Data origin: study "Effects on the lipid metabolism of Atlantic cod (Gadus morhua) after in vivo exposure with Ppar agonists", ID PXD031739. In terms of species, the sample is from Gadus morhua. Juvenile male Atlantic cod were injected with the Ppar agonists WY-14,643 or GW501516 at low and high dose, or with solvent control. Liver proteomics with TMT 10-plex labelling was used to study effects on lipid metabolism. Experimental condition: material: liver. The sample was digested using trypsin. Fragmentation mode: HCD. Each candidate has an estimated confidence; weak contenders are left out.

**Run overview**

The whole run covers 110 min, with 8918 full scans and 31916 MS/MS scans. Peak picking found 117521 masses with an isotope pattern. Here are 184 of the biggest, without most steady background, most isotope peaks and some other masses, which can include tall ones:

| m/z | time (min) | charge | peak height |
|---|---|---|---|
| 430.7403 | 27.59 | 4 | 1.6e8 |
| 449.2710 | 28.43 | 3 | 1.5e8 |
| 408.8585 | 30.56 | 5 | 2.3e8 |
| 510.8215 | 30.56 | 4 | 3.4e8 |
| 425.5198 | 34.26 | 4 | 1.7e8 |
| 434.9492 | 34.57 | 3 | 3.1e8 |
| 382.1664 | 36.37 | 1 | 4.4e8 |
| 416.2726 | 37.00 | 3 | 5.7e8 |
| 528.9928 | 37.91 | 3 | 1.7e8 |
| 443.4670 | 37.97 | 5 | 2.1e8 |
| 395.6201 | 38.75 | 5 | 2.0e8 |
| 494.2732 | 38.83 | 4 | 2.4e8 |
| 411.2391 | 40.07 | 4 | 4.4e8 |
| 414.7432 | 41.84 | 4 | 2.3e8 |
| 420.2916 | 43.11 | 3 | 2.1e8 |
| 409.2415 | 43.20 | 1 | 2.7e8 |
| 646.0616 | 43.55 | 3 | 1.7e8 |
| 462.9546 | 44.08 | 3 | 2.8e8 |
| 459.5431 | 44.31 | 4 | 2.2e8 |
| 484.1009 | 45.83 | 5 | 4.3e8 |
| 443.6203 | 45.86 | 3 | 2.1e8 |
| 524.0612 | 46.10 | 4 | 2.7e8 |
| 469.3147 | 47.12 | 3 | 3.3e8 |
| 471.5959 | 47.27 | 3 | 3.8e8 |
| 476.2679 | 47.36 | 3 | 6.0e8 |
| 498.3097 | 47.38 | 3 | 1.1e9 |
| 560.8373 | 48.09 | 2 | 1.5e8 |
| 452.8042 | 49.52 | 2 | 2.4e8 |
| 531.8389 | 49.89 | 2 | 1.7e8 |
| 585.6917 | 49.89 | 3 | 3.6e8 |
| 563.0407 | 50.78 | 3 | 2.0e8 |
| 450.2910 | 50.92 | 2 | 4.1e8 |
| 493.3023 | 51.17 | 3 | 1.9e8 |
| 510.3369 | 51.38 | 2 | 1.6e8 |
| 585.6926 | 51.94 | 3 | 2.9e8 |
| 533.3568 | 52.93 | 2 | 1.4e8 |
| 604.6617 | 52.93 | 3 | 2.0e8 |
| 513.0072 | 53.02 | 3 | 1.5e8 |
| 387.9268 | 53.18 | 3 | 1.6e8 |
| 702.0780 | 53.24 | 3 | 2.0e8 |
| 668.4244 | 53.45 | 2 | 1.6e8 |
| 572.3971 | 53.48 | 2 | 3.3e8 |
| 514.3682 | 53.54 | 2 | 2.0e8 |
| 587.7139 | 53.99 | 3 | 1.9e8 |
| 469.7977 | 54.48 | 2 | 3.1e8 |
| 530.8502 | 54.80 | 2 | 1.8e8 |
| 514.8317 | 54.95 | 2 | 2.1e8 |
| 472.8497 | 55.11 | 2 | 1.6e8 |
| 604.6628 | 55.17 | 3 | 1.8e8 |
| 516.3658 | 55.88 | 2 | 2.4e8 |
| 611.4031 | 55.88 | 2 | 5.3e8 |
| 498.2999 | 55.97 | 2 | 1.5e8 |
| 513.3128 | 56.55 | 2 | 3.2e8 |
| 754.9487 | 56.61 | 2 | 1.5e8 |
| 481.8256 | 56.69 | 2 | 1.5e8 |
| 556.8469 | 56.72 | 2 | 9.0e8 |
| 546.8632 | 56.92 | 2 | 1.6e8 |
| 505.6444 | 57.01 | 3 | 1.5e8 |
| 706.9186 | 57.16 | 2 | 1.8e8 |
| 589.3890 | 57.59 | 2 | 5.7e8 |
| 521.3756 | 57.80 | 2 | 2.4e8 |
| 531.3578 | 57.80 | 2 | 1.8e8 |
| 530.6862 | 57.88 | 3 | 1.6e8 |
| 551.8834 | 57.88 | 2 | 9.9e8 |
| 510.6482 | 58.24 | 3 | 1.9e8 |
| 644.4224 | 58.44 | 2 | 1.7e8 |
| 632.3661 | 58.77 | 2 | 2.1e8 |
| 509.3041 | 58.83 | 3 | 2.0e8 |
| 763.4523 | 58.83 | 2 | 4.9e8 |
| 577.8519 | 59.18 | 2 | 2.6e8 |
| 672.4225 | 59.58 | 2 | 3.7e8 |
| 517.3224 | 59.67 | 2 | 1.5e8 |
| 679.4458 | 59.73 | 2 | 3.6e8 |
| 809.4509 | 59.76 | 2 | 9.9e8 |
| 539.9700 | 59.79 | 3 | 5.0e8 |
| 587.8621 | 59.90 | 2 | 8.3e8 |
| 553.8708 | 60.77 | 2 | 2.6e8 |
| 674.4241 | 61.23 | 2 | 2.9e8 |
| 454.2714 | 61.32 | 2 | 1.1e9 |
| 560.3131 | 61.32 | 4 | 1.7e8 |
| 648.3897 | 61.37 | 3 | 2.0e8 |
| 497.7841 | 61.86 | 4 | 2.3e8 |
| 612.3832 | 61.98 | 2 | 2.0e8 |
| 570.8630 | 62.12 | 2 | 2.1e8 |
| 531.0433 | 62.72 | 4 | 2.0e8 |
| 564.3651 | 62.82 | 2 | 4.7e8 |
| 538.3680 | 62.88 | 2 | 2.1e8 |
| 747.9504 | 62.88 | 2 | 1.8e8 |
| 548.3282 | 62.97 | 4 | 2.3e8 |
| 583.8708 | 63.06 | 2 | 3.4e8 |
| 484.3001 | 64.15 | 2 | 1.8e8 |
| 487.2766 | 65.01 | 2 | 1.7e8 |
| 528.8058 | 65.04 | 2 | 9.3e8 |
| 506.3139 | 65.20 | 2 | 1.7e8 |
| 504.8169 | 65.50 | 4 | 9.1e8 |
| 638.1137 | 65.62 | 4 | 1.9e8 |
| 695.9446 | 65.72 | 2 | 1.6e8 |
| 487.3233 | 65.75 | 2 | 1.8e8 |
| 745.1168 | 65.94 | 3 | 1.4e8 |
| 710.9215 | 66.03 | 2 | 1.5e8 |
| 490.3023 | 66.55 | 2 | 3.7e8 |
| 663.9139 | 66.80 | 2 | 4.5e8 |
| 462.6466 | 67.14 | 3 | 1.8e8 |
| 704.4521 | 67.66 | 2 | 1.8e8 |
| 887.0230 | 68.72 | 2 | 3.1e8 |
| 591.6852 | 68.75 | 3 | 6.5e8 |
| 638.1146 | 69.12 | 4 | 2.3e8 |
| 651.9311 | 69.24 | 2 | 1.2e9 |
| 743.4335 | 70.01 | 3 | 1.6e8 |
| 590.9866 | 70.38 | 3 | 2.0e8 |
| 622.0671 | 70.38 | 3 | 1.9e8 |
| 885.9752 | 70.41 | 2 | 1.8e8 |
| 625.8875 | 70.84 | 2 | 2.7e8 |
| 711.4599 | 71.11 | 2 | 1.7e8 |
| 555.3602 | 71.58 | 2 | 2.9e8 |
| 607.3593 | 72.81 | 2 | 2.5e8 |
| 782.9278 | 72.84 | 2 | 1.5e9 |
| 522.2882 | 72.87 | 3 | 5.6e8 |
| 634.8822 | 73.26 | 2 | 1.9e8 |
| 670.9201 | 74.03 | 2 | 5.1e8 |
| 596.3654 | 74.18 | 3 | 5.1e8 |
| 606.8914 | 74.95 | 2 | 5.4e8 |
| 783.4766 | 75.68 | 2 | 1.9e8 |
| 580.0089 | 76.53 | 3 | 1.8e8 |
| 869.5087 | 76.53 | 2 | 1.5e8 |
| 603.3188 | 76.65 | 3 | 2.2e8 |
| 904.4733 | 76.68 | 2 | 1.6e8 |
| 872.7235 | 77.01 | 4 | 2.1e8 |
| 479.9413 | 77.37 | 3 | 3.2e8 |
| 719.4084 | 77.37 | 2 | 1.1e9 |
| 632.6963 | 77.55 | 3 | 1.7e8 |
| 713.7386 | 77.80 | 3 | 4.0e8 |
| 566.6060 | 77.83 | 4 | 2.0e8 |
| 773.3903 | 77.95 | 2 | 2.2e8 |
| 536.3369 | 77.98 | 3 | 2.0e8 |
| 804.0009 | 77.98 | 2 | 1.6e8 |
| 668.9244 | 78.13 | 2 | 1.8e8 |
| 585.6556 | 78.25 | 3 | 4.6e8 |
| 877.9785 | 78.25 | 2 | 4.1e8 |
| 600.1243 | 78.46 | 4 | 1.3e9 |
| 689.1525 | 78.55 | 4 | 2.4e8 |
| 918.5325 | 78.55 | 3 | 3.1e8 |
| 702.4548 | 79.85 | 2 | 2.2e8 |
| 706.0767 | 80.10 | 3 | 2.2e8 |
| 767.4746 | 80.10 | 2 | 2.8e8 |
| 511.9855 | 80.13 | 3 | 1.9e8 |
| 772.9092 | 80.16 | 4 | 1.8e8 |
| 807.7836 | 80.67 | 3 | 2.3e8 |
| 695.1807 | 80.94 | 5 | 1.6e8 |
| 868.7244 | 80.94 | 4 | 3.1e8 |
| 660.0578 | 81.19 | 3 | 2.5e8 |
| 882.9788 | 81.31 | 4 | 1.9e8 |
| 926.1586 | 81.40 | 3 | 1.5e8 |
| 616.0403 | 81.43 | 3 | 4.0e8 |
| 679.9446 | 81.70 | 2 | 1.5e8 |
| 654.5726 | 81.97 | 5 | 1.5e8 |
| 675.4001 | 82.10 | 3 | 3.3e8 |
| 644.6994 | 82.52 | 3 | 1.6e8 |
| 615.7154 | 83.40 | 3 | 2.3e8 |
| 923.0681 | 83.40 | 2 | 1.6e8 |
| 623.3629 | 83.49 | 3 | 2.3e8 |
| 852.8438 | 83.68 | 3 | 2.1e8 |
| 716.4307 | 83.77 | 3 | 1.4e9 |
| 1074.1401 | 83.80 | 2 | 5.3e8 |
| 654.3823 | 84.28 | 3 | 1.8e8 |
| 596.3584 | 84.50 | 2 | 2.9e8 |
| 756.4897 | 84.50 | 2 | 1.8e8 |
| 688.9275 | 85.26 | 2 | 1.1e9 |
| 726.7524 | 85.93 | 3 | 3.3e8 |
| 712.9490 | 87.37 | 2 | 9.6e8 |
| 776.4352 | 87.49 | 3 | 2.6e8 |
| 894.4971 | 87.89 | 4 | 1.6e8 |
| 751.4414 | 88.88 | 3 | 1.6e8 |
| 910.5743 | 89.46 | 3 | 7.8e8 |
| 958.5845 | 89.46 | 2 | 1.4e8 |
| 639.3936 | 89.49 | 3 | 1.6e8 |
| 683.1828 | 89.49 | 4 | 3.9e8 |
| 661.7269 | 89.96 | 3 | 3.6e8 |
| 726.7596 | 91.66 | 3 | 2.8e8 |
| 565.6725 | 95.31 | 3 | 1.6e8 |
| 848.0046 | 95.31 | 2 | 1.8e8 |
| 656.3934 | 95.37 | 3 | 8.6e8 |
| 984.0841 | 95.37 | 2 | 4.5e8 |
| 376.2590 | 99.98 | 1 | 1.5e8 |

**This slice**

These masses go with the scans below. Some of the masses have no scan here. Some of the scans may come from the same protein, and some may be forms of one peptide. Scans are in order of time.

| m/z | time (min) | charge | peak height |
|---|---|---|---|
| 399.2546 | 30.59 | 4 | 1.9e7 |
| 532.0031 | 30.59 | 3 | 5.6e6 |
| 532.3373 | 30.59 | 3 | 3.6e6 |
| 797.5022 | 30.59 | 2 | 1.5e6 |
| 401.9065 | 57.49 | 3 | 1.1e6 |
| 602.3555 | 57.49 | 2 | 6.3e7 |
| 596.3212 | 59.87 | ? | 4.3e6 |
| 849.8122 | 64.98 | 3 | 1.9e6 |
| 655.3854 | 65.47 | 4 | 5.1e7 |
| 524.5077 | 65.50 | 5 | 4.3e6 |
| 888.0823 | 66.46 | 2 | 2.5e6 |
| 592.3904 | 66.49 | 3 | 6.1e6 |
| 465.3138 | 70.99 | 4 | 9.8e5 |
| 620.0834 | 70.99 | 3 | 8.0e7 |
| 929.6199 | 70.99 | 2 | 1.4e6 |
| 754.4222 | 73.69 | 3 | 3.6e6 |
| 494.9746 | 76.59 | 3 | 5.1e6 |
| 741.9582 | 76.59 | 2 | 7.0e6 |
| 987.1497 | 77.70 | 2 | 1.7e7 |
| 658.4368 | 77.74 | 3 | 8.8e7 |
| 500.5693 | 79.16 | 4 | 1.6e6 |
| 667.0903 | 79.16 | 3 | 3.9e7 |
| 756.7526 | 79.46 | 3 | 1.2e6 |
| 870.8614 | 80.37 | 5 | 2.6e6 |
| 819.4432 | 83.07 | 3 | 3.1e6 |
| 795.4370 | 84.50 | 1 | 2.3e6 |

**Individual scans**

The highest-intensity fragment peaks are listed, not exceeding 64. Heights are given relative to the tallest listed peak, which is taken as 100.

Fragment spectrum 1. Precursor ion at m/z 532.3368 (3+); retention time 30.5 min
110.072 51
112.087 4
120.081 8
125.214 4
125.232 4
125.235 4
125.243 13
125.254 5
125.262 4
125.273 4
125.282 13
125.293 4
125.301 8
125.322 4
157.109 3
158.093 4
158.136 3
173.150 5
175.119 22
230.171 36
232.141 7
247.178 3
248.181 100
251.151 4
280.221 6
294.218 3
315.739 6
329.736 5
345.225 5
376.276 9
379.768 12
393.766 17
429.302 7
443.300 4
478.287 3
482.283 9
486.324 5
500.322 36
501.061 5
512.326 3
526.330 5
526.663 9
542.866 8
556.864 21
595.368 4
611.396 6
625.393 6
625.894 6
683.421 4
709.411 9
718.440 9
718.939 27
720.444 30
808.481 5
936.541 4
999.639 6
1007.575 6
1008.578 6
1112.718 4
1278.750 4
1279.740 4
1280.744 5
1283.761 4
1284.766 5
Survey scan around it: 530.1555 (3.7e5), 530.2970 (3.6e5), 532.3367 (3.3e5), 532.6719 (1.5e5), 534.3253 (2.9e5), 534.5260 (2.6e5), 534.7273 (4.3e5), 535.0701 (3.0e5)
Explained peaks:
175.119: y1 +R
232.141: y2 +G
345.225: y3 +I
482.283: y4 +H
595.368: y5 +I
709.411: y6 +N
808.481: y7 +V
936.541: y8 +Q
1007.575: y9 +A
294.218: b1++ +(tmt)-K(tmt)
329.736: b2++ +A
393.766: b3++ +Q
443.300: b4++ +V
999.639: b5 +N
500.322: b5++
1112.718: b6 +I
556.864: b6++
625.393: b7++ +H
157.109: y1-H2O
158.093: y1-NH3
526.330: p-NH3+++
110.072: imm(H)
112.087: imm(R-NH3)
230.171: intact tag
526.663: p-NH3+++ M+1
625.894: b7++ M+1
1008.578: y9 M+1
Candidates, best first:
- (tmt)-K(tmt)AQVNIHIGR with an M+1 precursor | 0.99

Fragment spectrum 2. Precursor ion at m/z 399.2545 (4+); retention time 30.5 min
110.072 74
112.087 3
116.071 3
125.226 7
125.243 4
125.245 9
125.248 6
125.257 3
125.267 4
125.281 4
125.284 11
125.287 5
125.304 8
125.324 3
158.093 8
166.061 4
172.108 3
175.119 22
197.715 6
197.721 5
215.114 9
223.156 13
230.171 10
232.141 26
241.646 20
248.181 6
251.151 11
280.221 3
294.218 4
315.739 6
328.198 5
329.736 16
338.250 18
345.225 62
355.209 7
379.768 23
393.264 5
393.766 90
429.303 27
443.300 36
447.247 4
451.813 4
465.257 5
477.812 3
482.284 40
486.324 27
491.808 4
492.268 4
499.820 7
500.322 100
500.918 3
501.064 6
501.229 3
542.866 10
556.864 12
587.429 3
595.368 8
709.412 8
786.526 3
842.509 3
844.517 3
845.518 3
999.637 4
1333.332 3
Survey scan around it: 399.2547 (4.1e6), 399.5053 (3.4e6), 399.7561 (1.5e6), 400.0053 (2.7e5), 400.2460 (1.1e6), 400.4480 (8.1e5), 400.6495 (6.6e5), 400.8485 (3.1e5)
Explained peaks:
175.119: y1 +R
232.141: y2 +G
345.225: y3 +I
482.284: y4 +H
241.646: y4++
595.368: y5 +I
709.412: y6 +N
355.209: y6++
587.429: b1 +(tmt)-K(tmt)
294.218: b1++
329.736: b2++ +A
786.526: b3 +Q
393.766: b3++
443.300: b4++ +V
999.637: b5 +N
500.322: b5++
556.864: b6++ +I
158.093: y1-NH3
215.114: y2-NH3
328.198: y3-NH3
465.257: y4-NH3
491.808: b5-NH3++
223.156: int(IH-CO)
251.151: int(IH)
110.072: imm(H)
112.087: imm(R-NH3)
230.171: intact tag
Candidates, best first:
- (tmt)-K(tmt)AQVNIHIGR | 0.99

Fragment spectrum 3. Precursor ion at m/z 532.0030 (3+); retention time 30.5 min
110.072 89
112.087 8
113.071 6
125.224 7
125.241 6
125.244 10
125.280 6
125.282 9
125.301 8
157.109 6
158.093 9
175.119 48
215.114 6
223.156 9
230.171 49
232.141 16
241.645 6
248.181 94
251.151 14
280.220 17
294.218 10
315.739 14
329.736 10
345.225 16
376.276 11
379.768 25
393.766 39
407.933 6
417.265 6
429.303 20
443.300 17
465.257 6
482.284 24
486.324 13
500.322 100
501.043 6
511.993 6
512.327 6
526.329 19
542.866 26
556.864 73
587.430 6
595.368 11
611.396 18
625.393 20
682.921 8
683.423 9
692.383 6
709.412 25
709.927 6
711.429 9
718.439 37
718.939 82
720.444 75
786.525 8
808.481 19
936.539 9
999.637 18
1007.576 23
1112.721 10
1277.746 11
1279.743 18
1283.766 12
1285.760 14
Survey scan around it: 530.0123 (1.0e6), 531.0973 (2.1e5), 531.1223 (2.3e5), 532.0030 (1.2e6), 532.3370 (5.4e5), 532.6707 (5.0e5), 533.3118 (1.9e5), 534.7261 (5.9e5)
The same neutral mass as scan 2, at another charge and at about the same time. Shared peaks include scan 2's b6++, y1, y2, y3, y4, y4++, y5 and y6.
Explained peaks:
175.119: y1 +R
232.141: y2 +G
345.225: y3 +I
482.284: y4 +H
241.645: y4++
595.368: y5 +I
709.412: y6 +N
808.481: y7 +V
936.539: y8 +Q
1007.576: y9 +A
587.430: b1 +(tmt)-K(tmt)
294.218: b1++
329.736: b2++ +A
786.525: b3 +Q
393.766: b3++
443.300: b4++ +V
999.637: b5 +N
500.322: b5++
1112.721: b6 +I
556.864: b6++
625.393: b7++ +H
157.109: y1-H2O
158.093: y1-NH3
215.114: y2-NH3
465.257: y4-NH3
692.383: y6-NH3
526.329: p-NH3+++
223.156: int(IH-CO)
251.151: int(IH)
110.072: imm(H)
112.087: imm(R-NH3)
230.171: intact tag
Candidates, best first:
- (tmt)-K(tmt)AQVNIHIGR | 0.99

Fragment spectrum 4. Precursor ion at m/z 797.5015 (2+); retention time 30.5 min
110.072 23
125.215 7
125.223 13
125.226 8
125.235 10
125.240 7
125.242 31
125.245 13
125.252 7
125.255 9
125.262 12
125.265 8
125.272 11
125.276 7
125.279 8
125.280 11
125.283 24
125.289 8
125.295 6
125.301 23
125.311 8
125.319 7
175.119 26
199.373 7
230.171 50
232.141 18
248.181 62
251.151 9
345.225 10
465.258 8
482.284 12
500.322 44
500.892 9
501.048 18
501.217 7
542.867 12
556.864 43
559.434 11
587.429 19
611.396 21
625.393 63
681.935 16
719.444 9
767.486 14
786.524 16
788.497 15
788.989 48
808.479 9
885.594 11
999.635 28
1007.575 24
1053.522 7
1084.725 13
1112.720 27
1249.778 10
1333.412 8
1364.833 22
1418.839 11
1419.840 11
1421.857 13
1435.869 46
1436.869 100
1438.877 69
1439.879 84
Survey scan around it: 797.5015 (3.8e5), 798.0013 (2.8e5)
The same neutral mass as scan 2, at another charge and at about the same time. Shared peaks include scan 2's b3, b5, b5++, b6++, y1, y2, y3 and y4.
Explained peaks:
175.119: y1 +R
232.141: y2 +G
345.225: y3 +I
482.284: y4 +H
808.479: y7 +VNI
1007.575: y9 +AQ
587.429: b1 +(tmt)-K(tmt)
786.524: b3 +AQ
885.594: b4 +V
999.635: b5 +N
500.322: b5++
1112.720: b6 +I
556.864: b6++
1249.778: b7 +H
625.393: b7++
681.935: b8++ +I
465.258: y4-NH3
559.434: a1
1084.725: a6
788.497: p-H2O++
788.989: p-NH3++
110.072: imm(H)
230.171: intact tag
Candidates, best first:
- (tmt)-K(tmt)AQVNIHIGR | 0.99

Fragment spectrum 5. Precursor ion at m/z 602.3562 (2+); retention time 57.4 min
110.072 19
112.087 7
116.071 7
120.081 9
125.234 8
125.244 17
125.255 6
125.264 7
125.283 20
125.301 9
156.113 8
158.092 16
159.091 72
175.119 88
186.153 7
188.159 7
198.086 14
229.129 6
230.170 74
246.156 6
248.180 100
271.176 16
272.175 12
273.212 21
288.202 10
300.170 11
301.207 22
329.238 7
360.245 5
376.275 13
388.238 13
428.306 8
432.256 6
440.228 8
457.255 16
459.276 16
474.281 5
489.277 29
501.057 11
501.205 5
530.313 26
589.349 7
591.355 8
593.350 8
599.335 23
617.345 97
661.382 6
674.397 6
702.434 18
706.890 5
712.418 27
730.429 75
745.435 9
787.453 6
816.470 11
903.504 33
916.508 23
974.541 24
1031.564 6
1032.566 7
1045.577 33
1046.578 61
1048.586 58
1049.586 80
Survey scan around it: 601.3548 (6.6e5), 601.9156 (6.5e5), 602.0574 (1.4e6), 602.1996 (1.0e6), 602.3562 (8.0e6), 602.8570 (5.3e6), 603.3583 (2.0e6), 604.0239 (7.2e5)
Explained peaks:
175.119: y1 +R
288.202: y2 +L
474.281: y3 +W
674.397: y5 +SI
745.435: y6 +A
816.470: y7 +A
903.504: y8 +S
301.207: b1 +(tmt)-A
388.238: b2 +S
459.276: b3 +A
530.313: b4 +A
617.345: b5 +S
730.429: b6 +I
916.508: b7 +W
158.092: y1-NH3
271.176: y2-NH3
457.255: y3-NH3
599.335: b5-H2O
712.418: b6-H2O
273.212: a1
360.245: a2
589.349: a5
702.434: a6
593.350: p-H2O++
272.175: int(IW-CO)
300.170: int(IW)
112.087: imm(R-NH3)
159.091: imm(W)
230.170: intact tag
Candidates, best first:
- (tmt)-ASAASIWLR | 0.99

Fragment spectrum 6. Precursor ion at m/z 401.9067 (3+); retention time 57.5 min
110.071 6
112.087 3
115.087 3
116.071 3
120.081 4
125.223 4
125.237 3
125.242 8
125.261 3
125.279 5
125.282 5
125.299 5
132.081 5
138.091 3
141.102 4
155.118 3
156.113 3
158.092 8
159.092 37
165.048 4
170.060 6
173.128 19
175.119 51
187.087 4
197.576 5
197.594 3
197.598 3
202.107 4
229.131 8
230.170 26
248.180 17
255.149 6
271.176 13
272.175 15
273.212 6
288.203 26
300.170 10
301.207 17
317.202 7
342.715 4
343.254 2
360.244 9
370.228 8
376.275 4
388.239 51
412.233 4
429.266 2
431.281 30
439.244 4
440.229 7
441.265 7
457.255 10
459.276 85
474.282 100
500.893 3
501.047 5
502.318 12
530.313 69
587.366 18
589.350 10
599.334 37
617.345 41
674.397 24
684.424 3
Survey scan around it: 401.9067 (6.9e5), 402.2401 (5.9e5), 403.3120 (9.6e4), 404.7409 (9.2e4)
The same neutral mass as scan 5, in a different charge state and at about the same time. Shared peaks include scan 5's b2, b3, b4, b5, y1, y2, y3 and y5.
Explained peaks:
175.119: y1 +R
288.203: y2 +L
474.282: y3 +W
587.366: y4 +I
674.397: y5 +S
301.207: b1 +(tmt)-A
388.239: b2 +S
459.276: b3 +A
530.313: b4 +A
617.345: b5 +S
158.092: y1-NH3
271.176: y2-NH3
457.255: y3-NH3
229.131: y3-NH3++
370.228: b2-H2O
441.265: b3-H2O
599.334: b5-H2O
273.212: a1
360.244: a2
431.281: a3
502.318: a4
589.350: a5
272.175: int(IW-CO)
300.170: int(IW)
112.087: imm(R-NH3)
159.092: imm(W)
230.170: intact tag
Candidates, best first:
- (tmt)-ASAASIWLR | 0.99

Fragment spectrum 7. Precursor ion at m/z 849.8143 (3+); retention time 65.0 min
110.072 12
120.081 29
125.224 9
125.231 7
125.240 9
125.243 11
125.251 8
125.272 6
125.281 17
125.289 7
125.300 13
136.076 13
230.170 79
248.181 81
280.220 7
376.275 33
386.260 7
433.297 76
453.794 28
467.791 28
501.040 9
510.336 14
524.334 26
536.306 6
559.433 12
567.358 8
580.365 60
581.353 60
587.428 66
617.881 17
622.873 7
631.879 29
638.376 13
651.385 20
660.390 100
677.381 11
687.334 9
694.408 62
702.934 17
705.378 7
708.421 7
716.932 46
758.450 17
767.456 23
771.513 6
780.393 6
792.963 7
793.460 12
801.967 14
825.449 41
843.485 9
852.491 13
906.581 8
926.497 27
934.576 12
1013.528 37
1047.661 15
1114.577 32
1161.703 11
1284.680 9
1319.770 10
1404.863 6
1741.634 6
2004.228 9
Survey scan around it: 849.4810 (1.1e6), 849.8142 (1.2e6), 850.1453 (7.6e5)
Explained peaks:
376.275: y1 +K(tmt)
433.297: y2 +G
580.365: y3 +F
694.408: y4 +N
825.449: y5 +M
926.497: y6 +T
1013.528: y7 +S
1114.577: y8 +T
1284.680: y10 +GL
587.428: b1 +(tmt)-K(tmt)
771.513: b3 +PS
386.260: b3++
934.576: b4 +Y
467.791: b4++
1047.661: b5 +L
524.334: b5++
1161.703: b6 +N
581.353: b6++
631.879: b7++ +T
1319.770: b8 +G
660.390: b8++
716.932: b9++ +L
767.456: b10++ +T
677.381: y4-NH3
622.873: b7-H2O++
651.385: b8-H2O++
708.421: b9-NH3++
758.450: b10-H2O++
801.967: b11-H2O++
852.491: b12-H2O++
559.433: a1
906.581: a4
120.081: imm(F)
136.076: imm(Y)
230.170: intact tag
Candidates, best first:
- (tmt)-K(tmt)PSYLNTGLTSTMNFGK(tmt) with an M+1 precursor | 0.99

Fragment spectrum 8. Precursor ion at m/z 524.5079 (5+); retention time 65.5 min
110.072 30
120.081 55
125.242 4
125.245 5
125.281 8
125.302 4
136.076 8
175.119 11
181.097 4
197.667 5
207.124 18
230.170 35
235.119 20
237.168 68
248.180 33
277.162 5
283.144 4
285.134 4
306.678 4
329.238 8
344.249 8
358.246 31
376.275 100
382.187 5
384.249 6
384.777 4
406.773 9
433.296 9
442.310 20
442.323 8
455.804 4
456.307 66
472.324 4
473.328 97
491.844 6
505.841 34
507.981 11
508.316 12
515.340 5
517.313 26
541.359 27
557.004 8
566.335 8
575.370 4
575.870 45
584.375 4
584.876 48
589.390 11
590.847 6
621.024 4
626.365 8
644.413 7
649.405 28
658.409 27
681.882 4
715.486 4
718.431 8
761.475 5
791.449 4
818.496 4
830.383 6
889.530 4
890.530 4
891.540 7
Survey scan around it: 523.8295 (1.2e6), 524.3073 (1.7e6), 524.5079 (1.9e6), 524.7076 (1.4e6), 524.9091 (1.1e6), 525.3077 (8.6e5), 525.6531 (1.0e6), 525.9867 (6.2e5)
Explained peaks:
376.275: y1 +K(tmt)
473.328: y2 +P
237.168: y2++
715.486: b3 +(tmt)-K(tmt)GA
358.246: b3++
406.773: b4++ +P
456.307: b5++ +V
505.841: b6++ +V
541.359: b7++ +A
584.876: b8++ +S
658.409: b9++ +F
517.313: b11+++ +PH
566.335: b12+++ +F
575.870: b8-H2O++
649.405: b9-H2O++
207.124: int(PH-CO)
235.119: int(PH)
285.134: int(HF)
382.187: int(FPH)
110.072: imm(H)
120.081: imm(F)
136.076: imm(Y)
230.170: intact tag
Candidates, best first:
- (tmt)-K(tmt)GAPVVASFPHFYLGDPK(tmt) with an M+1 precursor | 0.99

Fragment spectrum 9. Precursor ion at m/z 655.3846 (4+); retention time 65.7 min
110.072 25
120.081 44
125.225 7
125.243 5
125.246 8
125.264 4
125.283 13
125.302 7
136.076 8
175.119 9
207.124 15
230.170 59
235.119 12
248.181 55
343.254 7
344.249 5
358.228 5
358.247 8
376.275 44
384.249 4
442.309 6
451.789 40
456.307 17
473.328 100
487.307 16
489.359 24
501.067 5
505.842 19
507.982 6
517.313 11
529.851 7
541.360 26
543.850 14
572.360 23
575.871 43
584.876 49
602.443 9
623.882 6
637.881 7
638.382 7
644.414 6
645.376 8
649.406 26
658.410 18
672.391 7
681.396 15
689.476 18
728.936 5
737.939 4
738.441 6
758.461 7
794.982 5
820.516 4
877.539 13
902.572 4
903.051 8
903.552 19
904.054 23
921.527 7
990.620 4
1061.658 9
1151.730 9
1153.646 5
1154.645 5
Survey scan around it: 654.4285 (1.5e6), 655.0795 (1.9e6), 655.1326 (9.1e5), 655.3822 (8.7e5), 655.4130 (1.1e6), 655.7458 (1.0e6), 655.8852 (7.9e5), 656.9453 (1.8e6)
Explained peaks:
376.275: y1 +K(tmt)
473.328: y2 +P
645.376: y4 +GD
758.461: y5 +L
921.527: y6 +Y
358.247: b3++ +(tmt)-K(tmt)GA
456.307: b5++ +PV
505.842: b6++ +V
541.360: b7++ +A
584.876: b8++ +S
658.410: b9++ +F
517.313: b11+++ +PH
575.871: b8-H2O++
649.406: b9-H2O++
207.124: int(PH-CO)
235.119: int(PH)
110.072: imm(H)
120.081: imm(F)
136.076: imm(Y)
230.170: intact tag
Candidates, best first:
- (tmt)-K(tmt)GAPVVASFPHFYLGDPK(tmt) with an M+1 precursor | 0.99

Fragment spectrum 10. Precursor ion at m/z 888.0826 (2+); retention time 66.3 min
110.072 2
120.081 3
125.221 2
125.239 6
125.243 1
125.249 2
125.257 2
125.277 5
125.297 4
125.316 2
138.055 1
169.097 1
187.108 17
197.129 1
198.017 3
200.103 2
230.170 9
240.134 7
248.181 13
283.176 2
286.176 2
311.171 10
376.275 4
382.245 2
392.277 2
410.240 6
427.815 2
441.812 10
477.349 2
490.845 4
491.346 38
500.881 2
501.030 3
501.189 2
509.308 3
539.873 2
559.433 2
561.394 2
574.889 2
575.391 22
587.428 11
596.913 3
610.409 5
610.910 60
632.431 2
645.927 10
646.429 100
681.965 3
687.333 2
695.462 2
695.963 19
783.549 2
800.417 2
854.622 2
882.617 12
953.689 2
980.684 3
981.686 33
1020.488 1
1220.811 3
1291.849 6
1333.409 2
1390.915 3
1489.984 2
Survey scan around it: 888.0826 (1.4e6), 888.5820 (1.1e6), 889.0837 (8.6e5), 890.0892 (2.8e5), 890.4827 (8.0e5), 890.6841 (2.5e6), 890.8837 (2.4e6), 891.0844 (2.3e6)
Explained peaks:
187.108: y2 +PA
286.176: y3 +V
587.428: b1 +(tmt)-K(tmt)
783.549: b3 +PV
882.617: b4 +V
981.686: b5 +V
575.391: b7++ +PA
1220.811: b8 +A
610.910: b8++
1291.849: b9 +A
646.429: b9++
1390.915: b10 +V
695.963: b10++
1489.984: b11 +V
169.097: y2-H2O
559.433: a1
854.622: a4
953.689: a5
197.129: int(PV)
240.134: int(PAA)
311.171: int(PAAA)
410.240: int(PAAAV)
509.308: int(PAAAVV)
230.170: intact tag
Candidates, best first:
- (tmt)-K(tmt)PVVVPAAAVVVPA | 0.99

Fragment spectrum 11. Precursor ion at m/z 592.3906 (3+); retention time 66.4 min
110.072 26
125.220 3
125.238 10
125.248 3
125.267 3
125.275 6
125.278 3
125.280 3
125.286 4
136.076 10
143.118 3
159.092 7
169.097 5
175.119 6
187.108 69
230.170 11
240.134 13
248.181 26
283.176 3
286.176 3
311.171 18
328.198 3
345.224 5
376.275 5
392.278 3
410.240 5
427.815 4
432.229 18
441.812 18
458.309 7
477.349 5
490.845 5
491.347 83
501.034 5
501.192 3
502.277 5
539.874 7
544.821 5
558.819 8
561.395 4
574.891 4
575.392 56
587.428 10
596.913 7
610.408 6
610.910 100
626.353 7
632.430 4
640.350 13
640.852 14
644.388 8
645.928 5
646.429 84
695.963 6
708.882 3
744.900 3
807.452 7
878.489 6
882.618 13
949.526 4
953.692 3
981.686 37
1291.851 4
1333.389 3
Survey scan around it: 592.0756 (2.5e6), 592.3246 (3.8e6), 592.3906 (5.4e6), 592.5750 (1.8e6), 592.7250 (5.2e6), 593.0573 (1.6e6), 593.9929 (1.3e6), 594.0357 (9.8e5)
The same neutral mass as scan 10, at another charge and at about the same time. Shared peaks include that scan's b5, b7++, b8++, b9, b9++, b10++, y2 and y3.
Explained peaks:
187.108: y2 +PA
286.176: y3 +V
587.428: b1 +(tmt)-K(tmt)
392.278: b3++ +PV
882.618: b4 +V
441.812: b4++
981.686: b5 +V
491.347: b5++
539.874: b6++ +P
575.392: b7++ +A
610.910: b8++ +A
1291.851: b9 +A
646.429: b9++
695.963: b10++ +V
169.097: y2-H2O
953.692: a5
240.134: int(PAA)
311.171: int(PAAA)
410.240: int(PAAAV)
230.170: intact tag
Candidates, best first:
- (tmt)-K(tmt)PVVVPAAAVVVPA | 0.99

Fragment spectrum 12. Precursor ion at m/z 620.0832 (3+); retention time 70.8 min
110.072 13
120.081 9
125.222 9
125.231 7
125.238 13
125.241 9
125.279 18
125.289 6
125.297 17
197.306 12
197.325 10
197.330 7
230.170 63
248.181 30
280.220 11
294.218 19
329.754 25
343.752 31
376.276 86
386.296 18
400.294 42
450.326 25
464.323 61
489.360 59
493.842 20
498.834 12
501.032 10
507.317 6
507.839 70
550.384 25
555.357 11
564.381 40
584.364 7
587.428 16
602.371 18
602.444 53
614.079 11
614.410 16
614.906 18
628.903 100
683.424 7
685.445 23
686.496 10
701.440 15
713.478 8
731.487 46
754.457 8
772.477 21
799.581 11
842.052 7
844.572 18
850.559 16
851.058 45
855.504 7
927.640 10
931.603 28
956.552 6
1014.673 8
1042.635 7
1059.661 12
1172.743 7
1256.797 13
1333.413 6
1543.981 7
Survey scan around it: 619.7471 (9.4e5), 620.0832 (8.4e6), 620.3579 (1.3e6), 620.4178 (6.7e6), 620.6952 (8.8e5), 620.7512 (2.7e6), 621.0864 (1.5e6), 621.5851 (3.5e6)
Explained peaks:
376.276: y1 +K(tmt)
489.360: y2 +L
602.444: y3 +L
731.487: y4 +E
844.572: y5 +L
931.603: y6 +S
1059.661: y7 +Q
1172.743: y8 +L
587.428: b1 +(tmt)-K(tmt)
294.218: b1++
686.496: b2 +V
343.752: b2++
799.581: b3 +L
400.294: b3++
927.640: b4 +Q
464.323: b4++
1014.673: b5 +S
507.839: b5++
564.381: b6++ +L
1256.797: b7 +E
628.903: b7++
685.445: b8++ +L
713.478: y4-H2O
1042.635: y7-NH3
498.834: b5-H2O++
614.079: p-H2O+++
614.410: p-NH3+++
230.170: intact tag
Candidates, best first:
- (tmt)-K(tmt)VLQSLELLK(tmt) | 0.99

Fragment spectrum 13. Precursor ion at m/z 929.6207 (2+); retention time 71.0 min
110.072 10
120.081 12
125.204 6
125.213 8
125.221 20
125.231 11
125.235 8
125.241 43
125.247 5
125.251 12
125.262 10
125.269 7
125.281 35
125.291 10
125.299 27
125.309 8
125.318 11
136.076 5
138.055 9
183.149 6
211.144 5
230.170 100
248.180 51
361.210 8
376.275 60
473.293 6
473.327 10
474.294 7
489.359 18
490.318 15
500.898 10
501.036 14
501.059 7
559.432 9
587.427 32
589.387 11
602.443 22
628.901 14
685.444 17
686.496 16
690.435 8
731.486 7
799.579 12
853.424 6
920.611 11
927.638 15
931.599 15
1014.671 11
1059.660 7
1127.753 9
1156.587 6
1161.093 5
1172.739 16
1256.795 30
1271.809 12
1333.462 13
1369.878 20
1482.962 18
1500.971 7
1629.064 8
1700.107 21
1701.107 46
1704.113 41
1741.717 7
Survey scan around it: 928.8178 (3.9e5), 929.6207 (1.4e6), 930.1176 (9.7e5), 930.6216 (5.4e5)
Same neutral mass as scan 12, in a different charge state and at about the same time. Shared peaks include that scan's b8++, y1, y2, y3, y4, y6, y7 and y8.
Explained peaks:
376.275: y1 +K(tmt)
489.359: y2 +L
602.443: y3 +L
731.486: y4 +E
931.599: y6 +SL
1059.660: y7 +Q
1172.739: y8 +L
1271.809: y9 +V
587.427: b1 +(tmt)-K(tmt)
686.496: b2 +V
799.579: b3 +L
927.638: b4 +Q
1014.671: b5 +S
1127.753: b6 +L
1256.795: b7 +E
628.901: b7++
1369.878: b8 +L
685.444: b8++
1482.962: b9 +L
559.432: a1
920.611: p-H2O++
230.170: intact tag
Candidates, best first:
- (tmt)-K(tmt)VLQSLELLK(tmt) | 0.99

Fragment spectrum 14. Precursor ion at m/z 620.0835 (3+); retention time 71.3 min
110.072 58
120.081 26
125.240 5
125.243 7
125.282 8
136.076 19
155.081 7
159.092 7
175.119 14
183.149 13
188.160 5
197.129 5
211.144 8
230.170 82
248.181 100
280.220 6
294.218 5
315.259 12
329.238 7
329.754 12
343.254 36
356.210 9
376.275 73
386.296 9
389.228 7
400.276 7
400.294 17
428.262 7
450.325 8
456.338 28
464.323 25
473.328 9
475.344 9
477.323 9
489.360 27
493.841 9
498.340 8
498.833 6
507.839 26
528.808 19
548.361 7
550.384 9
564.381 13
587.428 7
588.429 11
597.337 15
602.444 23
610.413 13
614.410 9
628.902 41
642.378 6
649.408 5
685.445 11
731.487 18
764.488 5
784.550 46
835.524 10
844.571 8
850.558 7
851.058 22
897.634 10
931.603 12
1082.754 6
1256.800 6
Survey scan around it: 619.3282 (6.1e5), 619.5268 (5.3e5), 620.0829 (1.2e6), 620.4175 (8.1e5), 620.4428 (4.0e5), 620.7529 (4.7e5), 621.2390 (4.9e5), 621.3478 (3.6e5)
The same precursor as scan 12. The peaks in common include that scan's b7++, b8++, y1, y2, y3, y4, y5 and y6.
Explained peaks:
376.275: y1 +K(tmt)
489.360: y2 +L
602.444: y3 +L
731.487: y4 +E
844.571: y5 +L
931.603: y6 +S
587.428: b1 +(tmt)-K(tmt)
294.218: b1++
400.294: b3++ +VL
464.323: b4++ +Q
507.839: b5++ +S
564.381: b6++ +L
1256.800: b7 +E
628.902: b7++
685.445: b8++ +L
498.833: b5-H2O++
614.410: p-NH3+++
230.170: intact tag
Candidates, best first:
- (tmt)-K(tmt)VLQSLELLK(tmt) | 0.99

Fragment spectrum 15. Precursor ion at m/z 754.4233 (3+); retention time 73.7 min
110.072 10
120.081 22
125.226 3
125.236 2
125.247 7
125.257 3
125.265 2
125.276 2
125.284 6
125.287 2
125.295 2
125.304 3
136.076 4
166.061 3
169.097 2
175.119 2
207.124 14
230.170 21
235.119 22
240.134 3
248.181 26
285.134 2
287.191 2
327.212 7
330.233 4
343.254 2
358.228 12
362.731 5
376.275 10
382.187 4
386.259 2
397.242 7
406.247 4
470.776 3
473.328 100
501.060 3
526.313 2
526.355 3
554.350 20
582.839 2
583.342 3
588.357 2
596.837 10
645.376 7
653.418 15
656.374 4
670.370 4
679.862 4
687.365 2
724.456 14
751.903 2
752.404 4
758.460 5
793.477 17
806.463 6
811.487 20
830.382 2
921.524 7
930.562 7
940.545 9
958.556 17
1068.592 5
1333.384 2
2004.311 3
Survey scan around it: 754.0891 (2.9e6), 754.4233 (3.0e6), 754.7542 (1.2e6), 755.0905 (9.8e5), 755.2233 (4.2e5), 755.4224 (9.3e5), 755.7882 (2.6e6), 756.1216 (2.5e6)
Explained peaks:
376.275: y1 +K(tmt)
473.328: y2 +P
588.357: y3 +D
645.376: y4 +G
758.460: y5 +L
921.524: y6 +Y
1068.592: y7 +F
287.191: b1 +(tmt)-G
358.228: b2 +A
554.350: b4 +PV
653.418: b5 +V
724.456: b6 +A
811.487: b7 +S
958.556: b8 +F
596.837: b10++ +PH
670.370: b11++ +F
751.903: b12++ +Y
793.477: b7-H2O
940.545: b8-H2O
330.233: a2
526.355: a4
930.562: a8
169.097: int(AP)
207.124: int(PH-CO)
235.119: int(PH)
285.134: int(HF)
382.187: int(FPH)
110.072: imm(H)
120.081: imm(F)
136.076: imm(Y)
230.170: intact tag
752.404: b12++ M+1
Candidates, best first:
- (tmt)-GAPVVASFPHFYLGDPK(tmt) with an M+1 precursor | 0.99

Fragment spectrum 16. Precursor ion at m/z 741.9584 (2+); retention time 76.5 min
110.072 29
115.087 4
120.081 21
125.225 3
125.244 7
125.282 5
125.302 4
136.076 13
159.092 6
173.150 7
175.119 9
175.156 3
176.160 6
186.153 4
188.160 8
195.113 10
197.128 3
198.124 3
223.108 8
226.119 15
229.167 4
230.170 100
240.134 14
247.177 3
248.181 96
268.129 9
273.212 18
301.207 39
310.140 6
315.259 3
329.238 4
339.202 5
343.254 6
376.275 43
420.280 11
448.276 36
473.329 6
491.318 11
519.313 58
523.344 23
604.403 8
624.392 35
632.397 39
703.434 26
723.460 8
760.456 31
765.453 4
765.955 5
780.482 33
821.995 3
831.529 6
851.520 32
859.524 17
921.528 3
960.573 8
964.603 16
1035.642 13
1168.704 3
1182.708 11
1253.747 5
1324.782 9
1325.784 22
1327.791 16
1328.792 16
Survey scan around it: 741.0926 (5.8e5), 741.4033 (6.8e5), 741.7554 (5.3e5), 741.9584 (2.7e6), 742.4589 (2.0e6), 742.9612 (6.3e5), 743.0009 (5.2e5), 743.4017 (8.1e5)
Explained peaks:
376.275: y1 +K(tmt)
523.344: y2 +F
624.392: y3 +T
723.460: y4 +V
780.482: y5 +G
851.520: y6 +A
964.603: y7 +L
1035.642: y8 +A
1182.708: y9 +F
301.207: b1 +(tmt)-A
448.276: b2 +F
519.313: b3 +A
632.397: b4 +L
703.434: b5 +A
760.456: b6 +G
859.524: b7 +V
960.573: b8 +T
273.212: a1
420.280: a2
491.318: a3
604.403: a4
831.529: a7
120.081: imm(F)
230.170: intact tag
Candidates, best first:
- (tmt)-AFALAGVTFK(tmt) | 0.99

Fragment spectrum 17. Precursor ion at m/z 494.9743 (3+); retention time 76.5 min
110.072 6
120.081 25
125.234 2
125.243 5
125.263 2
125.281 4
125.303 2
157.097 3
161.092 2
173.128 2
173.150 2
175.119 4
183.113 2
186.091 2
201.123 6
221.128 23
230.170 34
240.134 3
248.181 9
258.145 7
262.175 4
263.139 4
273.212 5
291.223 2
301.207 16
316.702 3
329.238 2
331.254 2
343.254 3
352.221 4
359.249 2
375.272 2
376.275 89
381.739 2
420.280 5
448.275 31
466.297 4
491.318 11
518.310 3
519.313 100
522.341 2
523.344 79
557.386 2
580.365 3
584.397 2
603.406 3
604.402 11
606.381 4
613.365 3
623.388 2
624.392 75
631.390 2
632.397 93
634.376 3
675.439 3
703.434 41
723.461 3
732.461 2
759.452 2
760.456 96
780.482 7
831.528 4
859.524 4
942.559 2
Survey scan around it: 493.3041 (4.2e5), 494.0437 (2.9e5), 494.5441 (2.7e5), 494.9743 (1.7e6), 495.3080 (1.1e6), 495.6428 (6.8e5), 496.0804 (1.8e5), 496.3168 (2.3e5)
The same neutral mass as scan 16, at another charge and at about the same time. Recurring here: that scan's b5, b6, b7, y1, y2, y3, y4 and y5.
Explained peaks:
376.275: y1 +K(tmt)
523.344: y2 +F
262.175: y2++
624.392: y3 +T
723.461: y4 +V
780.482: y5 +G
301.207: b1 +(tmt)-A
448.275: b2 +F
519.313: b3 +A
632.397: b4 +L
703.434: b5 +A
760.456: b6 +G
859.524: b7 +V
359.249: y1-NH3
606.381: y3-H2O
381.739: y5-H2O++
942.559: b8-H2O
273.212: a1
420.280: a2
491.318: a3
604.402: a4
675.439: a5
732.461: a6
831.528: a7
157.097: int(GV)
173.128: int(VT-CO)
183.113: int(VT-H2O)
201.123: int(VT)
240.134: int(GVT-H2O)
258.145: int(GVT)
120.081: imm(F)
230.170: intact tag
Candidates, best first:
- (tmt)-AFALAGVTFK(tmt) | 0.99

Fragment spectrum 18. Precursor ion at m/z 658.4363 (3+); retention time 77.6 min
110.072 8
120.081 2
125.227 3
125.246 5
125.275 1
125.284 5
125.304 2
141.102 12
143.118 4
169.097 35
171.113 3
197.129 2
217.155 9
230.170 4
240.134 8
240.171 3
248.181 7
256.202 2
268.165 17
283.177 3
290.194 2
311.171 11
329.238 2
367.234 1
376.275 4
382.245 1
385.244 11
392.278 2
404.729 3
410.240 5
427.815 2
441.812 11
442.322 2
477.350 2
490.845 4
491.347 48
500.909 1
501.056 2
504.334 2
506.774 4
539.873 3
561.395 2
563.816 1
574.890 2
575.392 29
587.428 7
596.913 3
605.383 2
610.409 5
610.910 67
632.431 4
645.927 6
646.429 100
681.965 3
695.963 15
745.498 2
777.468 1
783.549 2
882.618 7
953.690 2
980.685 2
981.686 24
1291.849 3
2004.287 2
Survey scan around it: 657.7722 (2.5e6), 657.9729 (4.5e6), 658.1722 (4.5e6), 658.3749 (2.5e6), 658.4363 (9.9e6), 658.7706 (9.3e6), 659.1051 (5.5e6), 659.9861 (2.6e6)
Relative to scan 10, the neutral mass is about 198.14 Da heavier. Recurring here: that scan's b3, b4, b5, b7++, b8++, b9, b9++ and b10++. Moved by the same mass: that scan's y2 to 385.244 (y4 here).
Explained peaks:
217.155: y2 +VV
385.244: y4 +PA
587.428: b1 +(tmt)-K(tmt)
783.549: b3 +PV
392.278: b3++
882.618: b4 +V
441.812: b4++
981.686: b5 +V
491.347: b5++
539.873: b6++ +P
575.392: b7++ +A
610.910: b8++ +A
1291.849: b9 +A
646.429: b9++
695.963: b10++ +V
745.498: b11++ +V
367.234: y4-H2O
953.690: a5
141.102: int(PA-CO)
143.118: int(AV-CO)
169.097: int(PA)
171.113: int(AV)
197.129: int(PV)
240.134: int(PAA)
268.165: int(VPA)
311.171: int(PAAA)
410.240: int(PAAAV)
230.170: intact tag
Candidates, best first:
- (tmt)-K(tmt)PVVVPAAAVVVPAVV | 0.99

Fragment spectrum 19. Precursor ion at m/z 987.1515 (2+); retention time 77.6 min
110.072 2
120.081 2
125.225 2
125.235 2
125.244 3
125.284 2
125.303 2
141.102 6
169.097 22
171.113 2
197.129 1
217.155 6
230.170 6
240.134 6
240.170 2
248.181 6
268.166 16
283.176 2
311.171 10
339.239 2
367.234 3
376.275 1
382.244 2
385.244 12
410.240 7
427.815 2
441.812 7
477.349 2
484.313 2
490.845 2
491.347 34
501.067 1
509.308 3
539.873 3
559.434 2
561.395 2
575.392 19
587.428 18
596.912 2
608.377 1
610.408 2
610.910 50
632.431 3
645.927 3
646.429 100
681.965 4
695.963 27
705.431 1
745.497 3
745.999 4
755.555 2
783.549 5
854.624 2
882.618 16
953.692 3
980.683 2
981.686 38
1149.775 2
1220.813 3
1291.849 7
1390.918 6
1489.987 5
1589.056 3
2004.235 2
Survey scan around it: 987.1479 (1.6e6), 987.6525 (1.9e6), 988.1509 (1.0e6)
Same neutral mass as scan 18, at another charge and at about the same time. The peaks in common include that scan's b5, b8++, b9, b9++, b10++, b11++, y2 and y4.
Explained peaks:
217.155: y2 +VV
385.244: y4 +PA
484.313: y5 +V
587.428: b1 +(tmt)-K(tmt)
783.549: b3 +PV
882.618: b4 +V
981.686: b5 +V
1149.775: b7 +PA
1220.813: b8 +A
610.910: b8++
1291.849: b9 +A
646.429: b9++
1390.918: b10 +V
695.963: b10++
1489.987: b11 +V
745.497: b11++
1589.056: b12 +V
367.234: y4-H2O
559.434: a1
755.555: a3
854.624: a4
953.692: a5
141.102: int(PA-CO)
169.097: int(PA)
171.113: int(AV)
197.129: int(PV)
240.134: int(PAA)
268.166: int(VPA)
311.171: int(PAAA)
410.240: int(PAAAV)
509.308: int(PAAAVV)
230.170: intact tag
745.999: b11++ M+1
Candidates, best first:
- (tmt)-K(tmt)PVVVPAAAVVVPAVV | 0.99

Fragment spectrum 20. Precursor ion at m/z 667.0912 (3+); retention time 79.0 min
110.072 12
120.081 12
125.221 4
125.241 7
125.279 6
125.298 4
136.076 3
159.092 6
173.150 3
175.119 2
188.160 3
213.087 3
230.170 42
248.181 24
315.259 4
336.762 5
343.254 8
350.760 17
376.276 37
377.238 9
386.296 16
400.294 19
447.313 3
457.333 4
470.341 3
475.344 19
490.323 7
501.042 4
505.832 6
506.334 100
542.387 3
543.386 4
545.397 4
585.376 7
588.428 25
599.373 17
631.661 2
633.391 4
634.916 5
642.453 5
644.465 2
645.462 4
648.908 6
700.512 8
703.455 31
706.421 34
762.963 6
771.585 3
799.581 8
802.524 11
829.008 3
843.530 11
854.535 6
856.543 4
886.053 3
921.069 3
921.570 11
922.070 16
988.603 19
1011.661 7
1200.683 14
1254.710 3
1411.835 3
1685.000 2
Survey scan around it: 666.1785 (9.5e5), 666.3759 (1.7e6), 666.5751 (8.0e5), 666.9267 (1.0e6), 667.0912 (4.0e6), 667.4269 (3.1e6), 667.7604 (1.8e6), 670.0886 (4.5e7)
Explained peaks:
376.276: y1 +K(tmt)
475.344: y2 +V
588.428: y3 +L
703.455: y4 +D
802.524: y5 +V
988.603: y6 +W
1200.683: y8 +PD
829.008: y10++ +K(tmt)V
343.254: b1 +(tmt)-L
700.512: b2 +K(tmt)
350.760: b2++
799.581: b3 +V
400.294: b3++
1011.661: b5 +PD
506.334: b5++
599.373: b6++ +W
648.908: b7++ +V
1411.835: b8 +D
706.421: b8++
762.963: b9++ +L
457.333: y2-H2O
315.259: a1
771.585: a3
213.087: int(PD)
159.092: imm(W)
230.170: intact tag
Candidates, best first:
- (tmt)-LK(tmt)VPDWVDLVK(tmt) | 0.99

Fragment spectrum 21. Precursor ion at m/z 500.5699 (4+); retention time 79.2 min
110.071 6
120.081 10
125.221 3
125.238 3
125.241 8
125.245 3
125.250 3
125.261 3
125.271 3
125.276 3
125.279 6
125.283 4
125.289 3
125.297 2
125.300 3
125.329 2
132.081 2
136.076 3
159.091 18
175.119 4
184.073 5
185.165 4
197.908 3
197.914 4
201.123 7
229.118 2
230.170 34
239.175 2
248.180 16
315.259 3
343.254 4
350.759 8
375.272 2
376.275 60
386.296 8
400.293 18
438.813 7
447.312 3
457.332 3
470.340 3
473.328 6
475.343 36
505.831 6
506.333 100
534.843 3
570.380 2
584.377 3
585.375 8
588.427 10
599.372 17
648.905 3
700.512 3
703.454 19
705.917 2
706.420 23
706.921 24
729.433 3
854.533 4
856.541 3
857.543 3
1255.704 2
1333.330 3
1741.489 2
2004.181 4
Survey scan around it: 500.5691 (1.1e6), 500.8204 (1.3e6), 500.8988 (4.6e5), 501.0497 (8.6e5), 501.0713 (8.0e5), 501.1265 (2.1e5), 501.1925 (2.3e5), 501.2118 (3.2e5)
Same neutral mass as scan 20, in a different charge state and at about the same time. The peaks in common include scan 20's b5++, b6++, b7++, b8++, y1, y2, y3 and y4.
Explained peaks:
376.275: y1 +K(tmt)
475.343: y2 +V
588.427: y3 +L
703.454: y4 +D
343.254: b1 +(tmt)-L
700.512: b2 +K(tmt)
350.759: b2++
400.293: b3++ +V
506.333: b5++ +PD
599.372: b6++ +W
648.905: b7++ +V
706.420: b8++ +D
457.332: y2-H2O
315.259: a1
201.123: int(DL-CO)
229.118: int(DL)
159.091: imm(W)
230.170: intact tag
706.921: b8++ M+1
Candidates, best first:
- (tmt)-LK(tmt)VPDWVDLVK(tmt) | 0.99

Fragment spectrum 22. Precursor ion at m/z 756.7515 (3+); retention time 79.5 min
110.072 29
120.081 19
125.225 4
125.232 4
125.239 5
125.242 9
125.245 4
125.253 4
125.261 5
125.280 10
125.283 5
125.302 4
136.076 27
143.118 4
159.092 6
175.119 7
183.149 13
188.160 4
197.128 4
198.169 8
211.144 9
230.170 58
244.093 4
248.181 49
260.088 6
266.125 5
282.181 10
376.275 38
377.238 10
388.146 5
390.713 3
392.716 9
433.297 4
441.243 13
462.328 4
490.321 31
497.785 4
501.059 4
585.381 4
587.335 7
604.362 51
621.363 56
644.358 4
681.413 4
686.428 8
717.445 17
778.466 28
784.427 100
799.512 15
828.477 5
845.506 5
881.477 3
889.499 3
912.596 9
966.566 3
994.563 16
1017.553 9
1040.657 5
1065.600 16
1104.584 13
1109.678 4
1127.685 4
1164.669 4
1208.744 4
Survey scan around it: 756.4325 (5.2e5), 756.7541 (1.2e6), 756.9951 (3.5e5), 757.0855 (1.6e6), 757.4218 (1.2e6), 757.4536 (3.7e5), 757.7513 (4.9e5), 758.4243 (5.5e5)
Explained peaks:
376.275: y1 +K(tmt)
604.362: y3 +NN
717.445: y4 +I
845.506: y5 +Q
1017.553: y7 +GD
1104.584: y8 +S
377.238: b1 +(tmt)-F
490.321: b2 +I
621.363: b3 +M
784.427: b4 +Y
881.477: b5 +P
994.563: b6 +I
1065.600: b7 +A
1164.669: b8 +V
587.335: y3-NH3
828.477: y5-NH3
462.328: a2
966.566: a6
183.149: int(PI-CO)
211.144: int(PI)
244.093: int(DQ)
260.088: int(SGD)
282.181: int(PIA)
388.146: int(SGDQ)
120.081: imm(F)
136.076: imm(Y)
230.170: intact tag
Candidates, best first:
- (tmt)-FIMYPIAVSGDQINNK(tmt) | 0.99

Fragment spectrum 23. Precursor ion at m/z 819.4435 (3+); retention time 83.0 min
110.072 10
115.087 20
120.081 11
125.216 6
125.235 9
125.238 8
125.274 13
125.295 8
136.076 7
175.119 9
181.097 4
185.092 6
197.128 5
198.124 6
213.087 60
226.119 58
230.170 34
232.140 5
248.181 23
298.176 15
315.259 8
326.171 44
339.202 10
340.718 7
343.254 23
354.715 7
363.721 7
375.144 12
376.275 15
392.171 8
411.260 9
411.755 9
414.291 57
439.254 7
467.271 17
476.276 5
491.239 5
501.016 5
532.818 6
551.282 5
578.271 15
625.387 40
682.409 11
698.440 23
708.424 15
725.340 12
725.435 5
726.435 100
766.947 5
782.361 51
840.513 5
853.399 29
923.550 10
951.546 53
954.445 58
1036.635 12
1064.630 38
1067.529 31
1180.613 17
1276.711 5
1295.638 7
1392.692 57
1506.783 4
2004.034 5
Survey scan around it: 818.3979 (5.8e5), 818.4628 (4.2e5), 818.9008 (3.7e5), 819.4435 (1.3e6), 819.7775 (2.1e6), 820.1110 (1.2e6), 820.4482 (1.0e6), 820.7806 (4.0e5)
Explained peaks:
175.119: y1 +R
232.140: y2 +G
392.171: y3 +C(cam)
491.239: y4 +V
578.271: y5 +S
725.340: y6 +F
782.361: y7 +G
853.399: y8 +A
954.445: y9 +T
1067.529: y10 +I
1180.613: y11 +I
1295.638: y12 +D
1392.692: y13 +P
343.254: b1 +(tmt)-I
414.291: b2 +A
625.387: b4 +PN
726.435: b5 +T
951.546: b7 +PQ
1064.630: b8 +L
1276.711: b10 +PD
375.144: y3-NH3
708.424: b5-H2O
315.259: a1
698.440: a5
923.550: a7
1036.635: a8
185.092: int(PD-CO)
198.124: int(PQ-CO)
213.087: int(PD)
226.119: int(PQ)
326.171: int(LPD)
339.202: int(PQL)
439.254: int(LPDI)
551.282: int(PQLPD)
120.081: imm(F)
230.170: intact tag
Candidates, best first:
- (tmt)-IAPNTPQLPDIITAGFSVC(cam)GR | 0.99

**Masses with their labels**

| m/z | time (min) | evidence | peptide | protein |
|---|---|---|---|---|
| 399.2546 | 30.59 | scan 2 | (tmt)-K(tmt)AQVNIHIGR | Nucleoporin 54 (A0A8C4ZJF5) |
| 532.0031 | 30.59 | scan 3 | (tmt)-K(tmt)AQVNIHIGR | Nucleoporin 54 (A0A8C4ZJF5) |
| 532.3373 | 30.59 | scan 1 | (tmt)-K(tmt)AQVNIHIGR with an M+1 precursor | Nucleoporin 54 (A0A8C4ZJF5) |
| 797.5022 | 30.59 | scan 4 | (tmt)-K(tmt)AQVNIHIGR | Nucleoporin 54 (A0A8C4ZJF5) |
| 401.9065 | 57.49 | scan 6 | (tmt)-ASAASIWLR | Nucleoporin 54 (A0A8C4ZJF5) |
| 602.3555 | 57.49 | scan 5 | (tmt)-ASAASIWLR | Nucleoporin 54 (A0A8C4ZJF5) |
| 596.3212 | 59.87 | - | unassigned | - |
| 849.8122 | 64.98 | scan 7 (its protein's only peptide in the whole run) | (tmt)-K(tmt)PSYLNTGLTSTMNFGK(tmt) with an M+1 precursor | ADAM17 (rests on one peptide) |
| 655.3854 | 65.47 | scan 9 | (tmt)-K(tmt)GAPVVASFPHFYLGDPK(tmt) with an M+1 precursor | Nucleoporin 54 (A0A8C4ZJF5) |
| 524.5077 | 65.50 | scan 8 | (tmt)-K(tmt)GAPVVASFPHFYLGDPK(tmt) with an M+1 precursor | Nucleoporin 54 (A0A8C4ZJF5) |
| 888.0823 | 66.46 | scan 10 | (tmt)-K(tmt)PVVVPAAAVVVPA | Small ribosomal subunit protein eS19 (A0A8C5CPH0) |
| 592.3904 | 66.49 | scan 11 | (tmt)-K(tmt)PVVVPAAAVVVPA | Small ribosomal subunit protein eS19 (A0A8C5CPH0) |
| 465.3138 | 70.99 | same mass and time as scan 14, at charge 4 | (tmt)-K(tmt)VLQSLELLK(tmt) | Small ribosomal subunit protein eS19 (A0A8C5CPH0) |
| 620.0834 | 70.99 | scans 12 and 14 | (tmt)-K(tmt)VLQSLELLK(tmt) | Small ribosomal subunit protein eS19 (A0A8C5CPH0) |
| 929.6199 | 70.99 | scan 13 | (tmt)-K(tmt)VLQSLELLK(tmt) | Small ribosomal subunit protein eS19 (A0A8C5CPH0) |
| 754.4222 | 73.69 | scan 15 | (tmt)-GAPVVASFPHFYLGDPK(tmt) with an M+1 precursor | Nucleoporin 54 (A0A8C4ZJF5) |
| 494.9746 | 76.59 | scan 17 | (tmt)-AFALAGVTFK(tmt) | Uncharacterized protein (A0A8C5FHC0) |
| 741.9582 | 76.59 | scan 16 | (tmt)-AFALAGVTFK(tmt) | Uncharacterized protein (A0A8C5FHC0) |
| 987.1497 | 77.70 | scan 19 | (tmt)-K(tmt)PVVVPAAAVVVPAVV | Small ribosomal subunit protein eS19 (A0A8C5CPH0) |
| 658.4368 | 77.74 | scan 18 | (tmt)-K(tmt)PVVVPAAAVVVPAVV | Small ribosomal subunit protein eS19 (A0A8C5CPH0) |
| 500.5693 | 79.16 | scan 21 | (tmt)-LK(tmt)VPDWVDLVK(tmt) | Small ribosomal subunit protein eS19 (A0A8C5CPH0) |
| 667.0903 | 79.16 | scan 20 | (tmt)-LK(tmt)VPDWVDLVK(tmt) | Small ribosomal subunit protein eS19 (A0A8C5CPH0) |
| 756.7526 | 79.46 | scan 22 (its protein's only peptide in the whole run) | (tmt)-FIMYPIAVSGDQINNK(tmt) | ADAM17 (rests on one peptide) |
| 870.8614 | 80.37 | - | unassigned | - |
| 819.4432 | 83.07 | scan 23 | (tmt)-IAPNTPQLPDIITAGFSVC(cam)GR | Uncharacterized protein (A0A8C5FHC0) |
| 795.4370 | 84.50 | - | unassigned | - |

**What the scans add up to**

- Scans 1, 2, 3, 4, 5, 6, 8, 9 and 15: 4 peptides of Nucleoporin 54 (LOC115542882, A0A8C4ZJF5). These scans cover residues 221-229, 402-419 and 453-462 of its 591 residues.
- Scans 7 and 22: 2 peptides of ADAM metallopeptidase domain 17a (ADAM17, A0A8C5BPJ4). These scans cover residues 385-401 and 442-457 of its 861 residues.
- Scans 10, 11, 12, 13, 14, 18, 19, 20 and 21: 4 peptides of Small ribosomal subunit protein eS19 (A0A8C5CPH0). These scans cover residues 195-205, 269-278 and 311-326 of its 326 residues.
- Scans 16, 17 and 23: 2 peptides of Uncharacterized protein (A0A8C5FHC0). These scans cover residues 415-435 and 916-925 of its 1386 residues.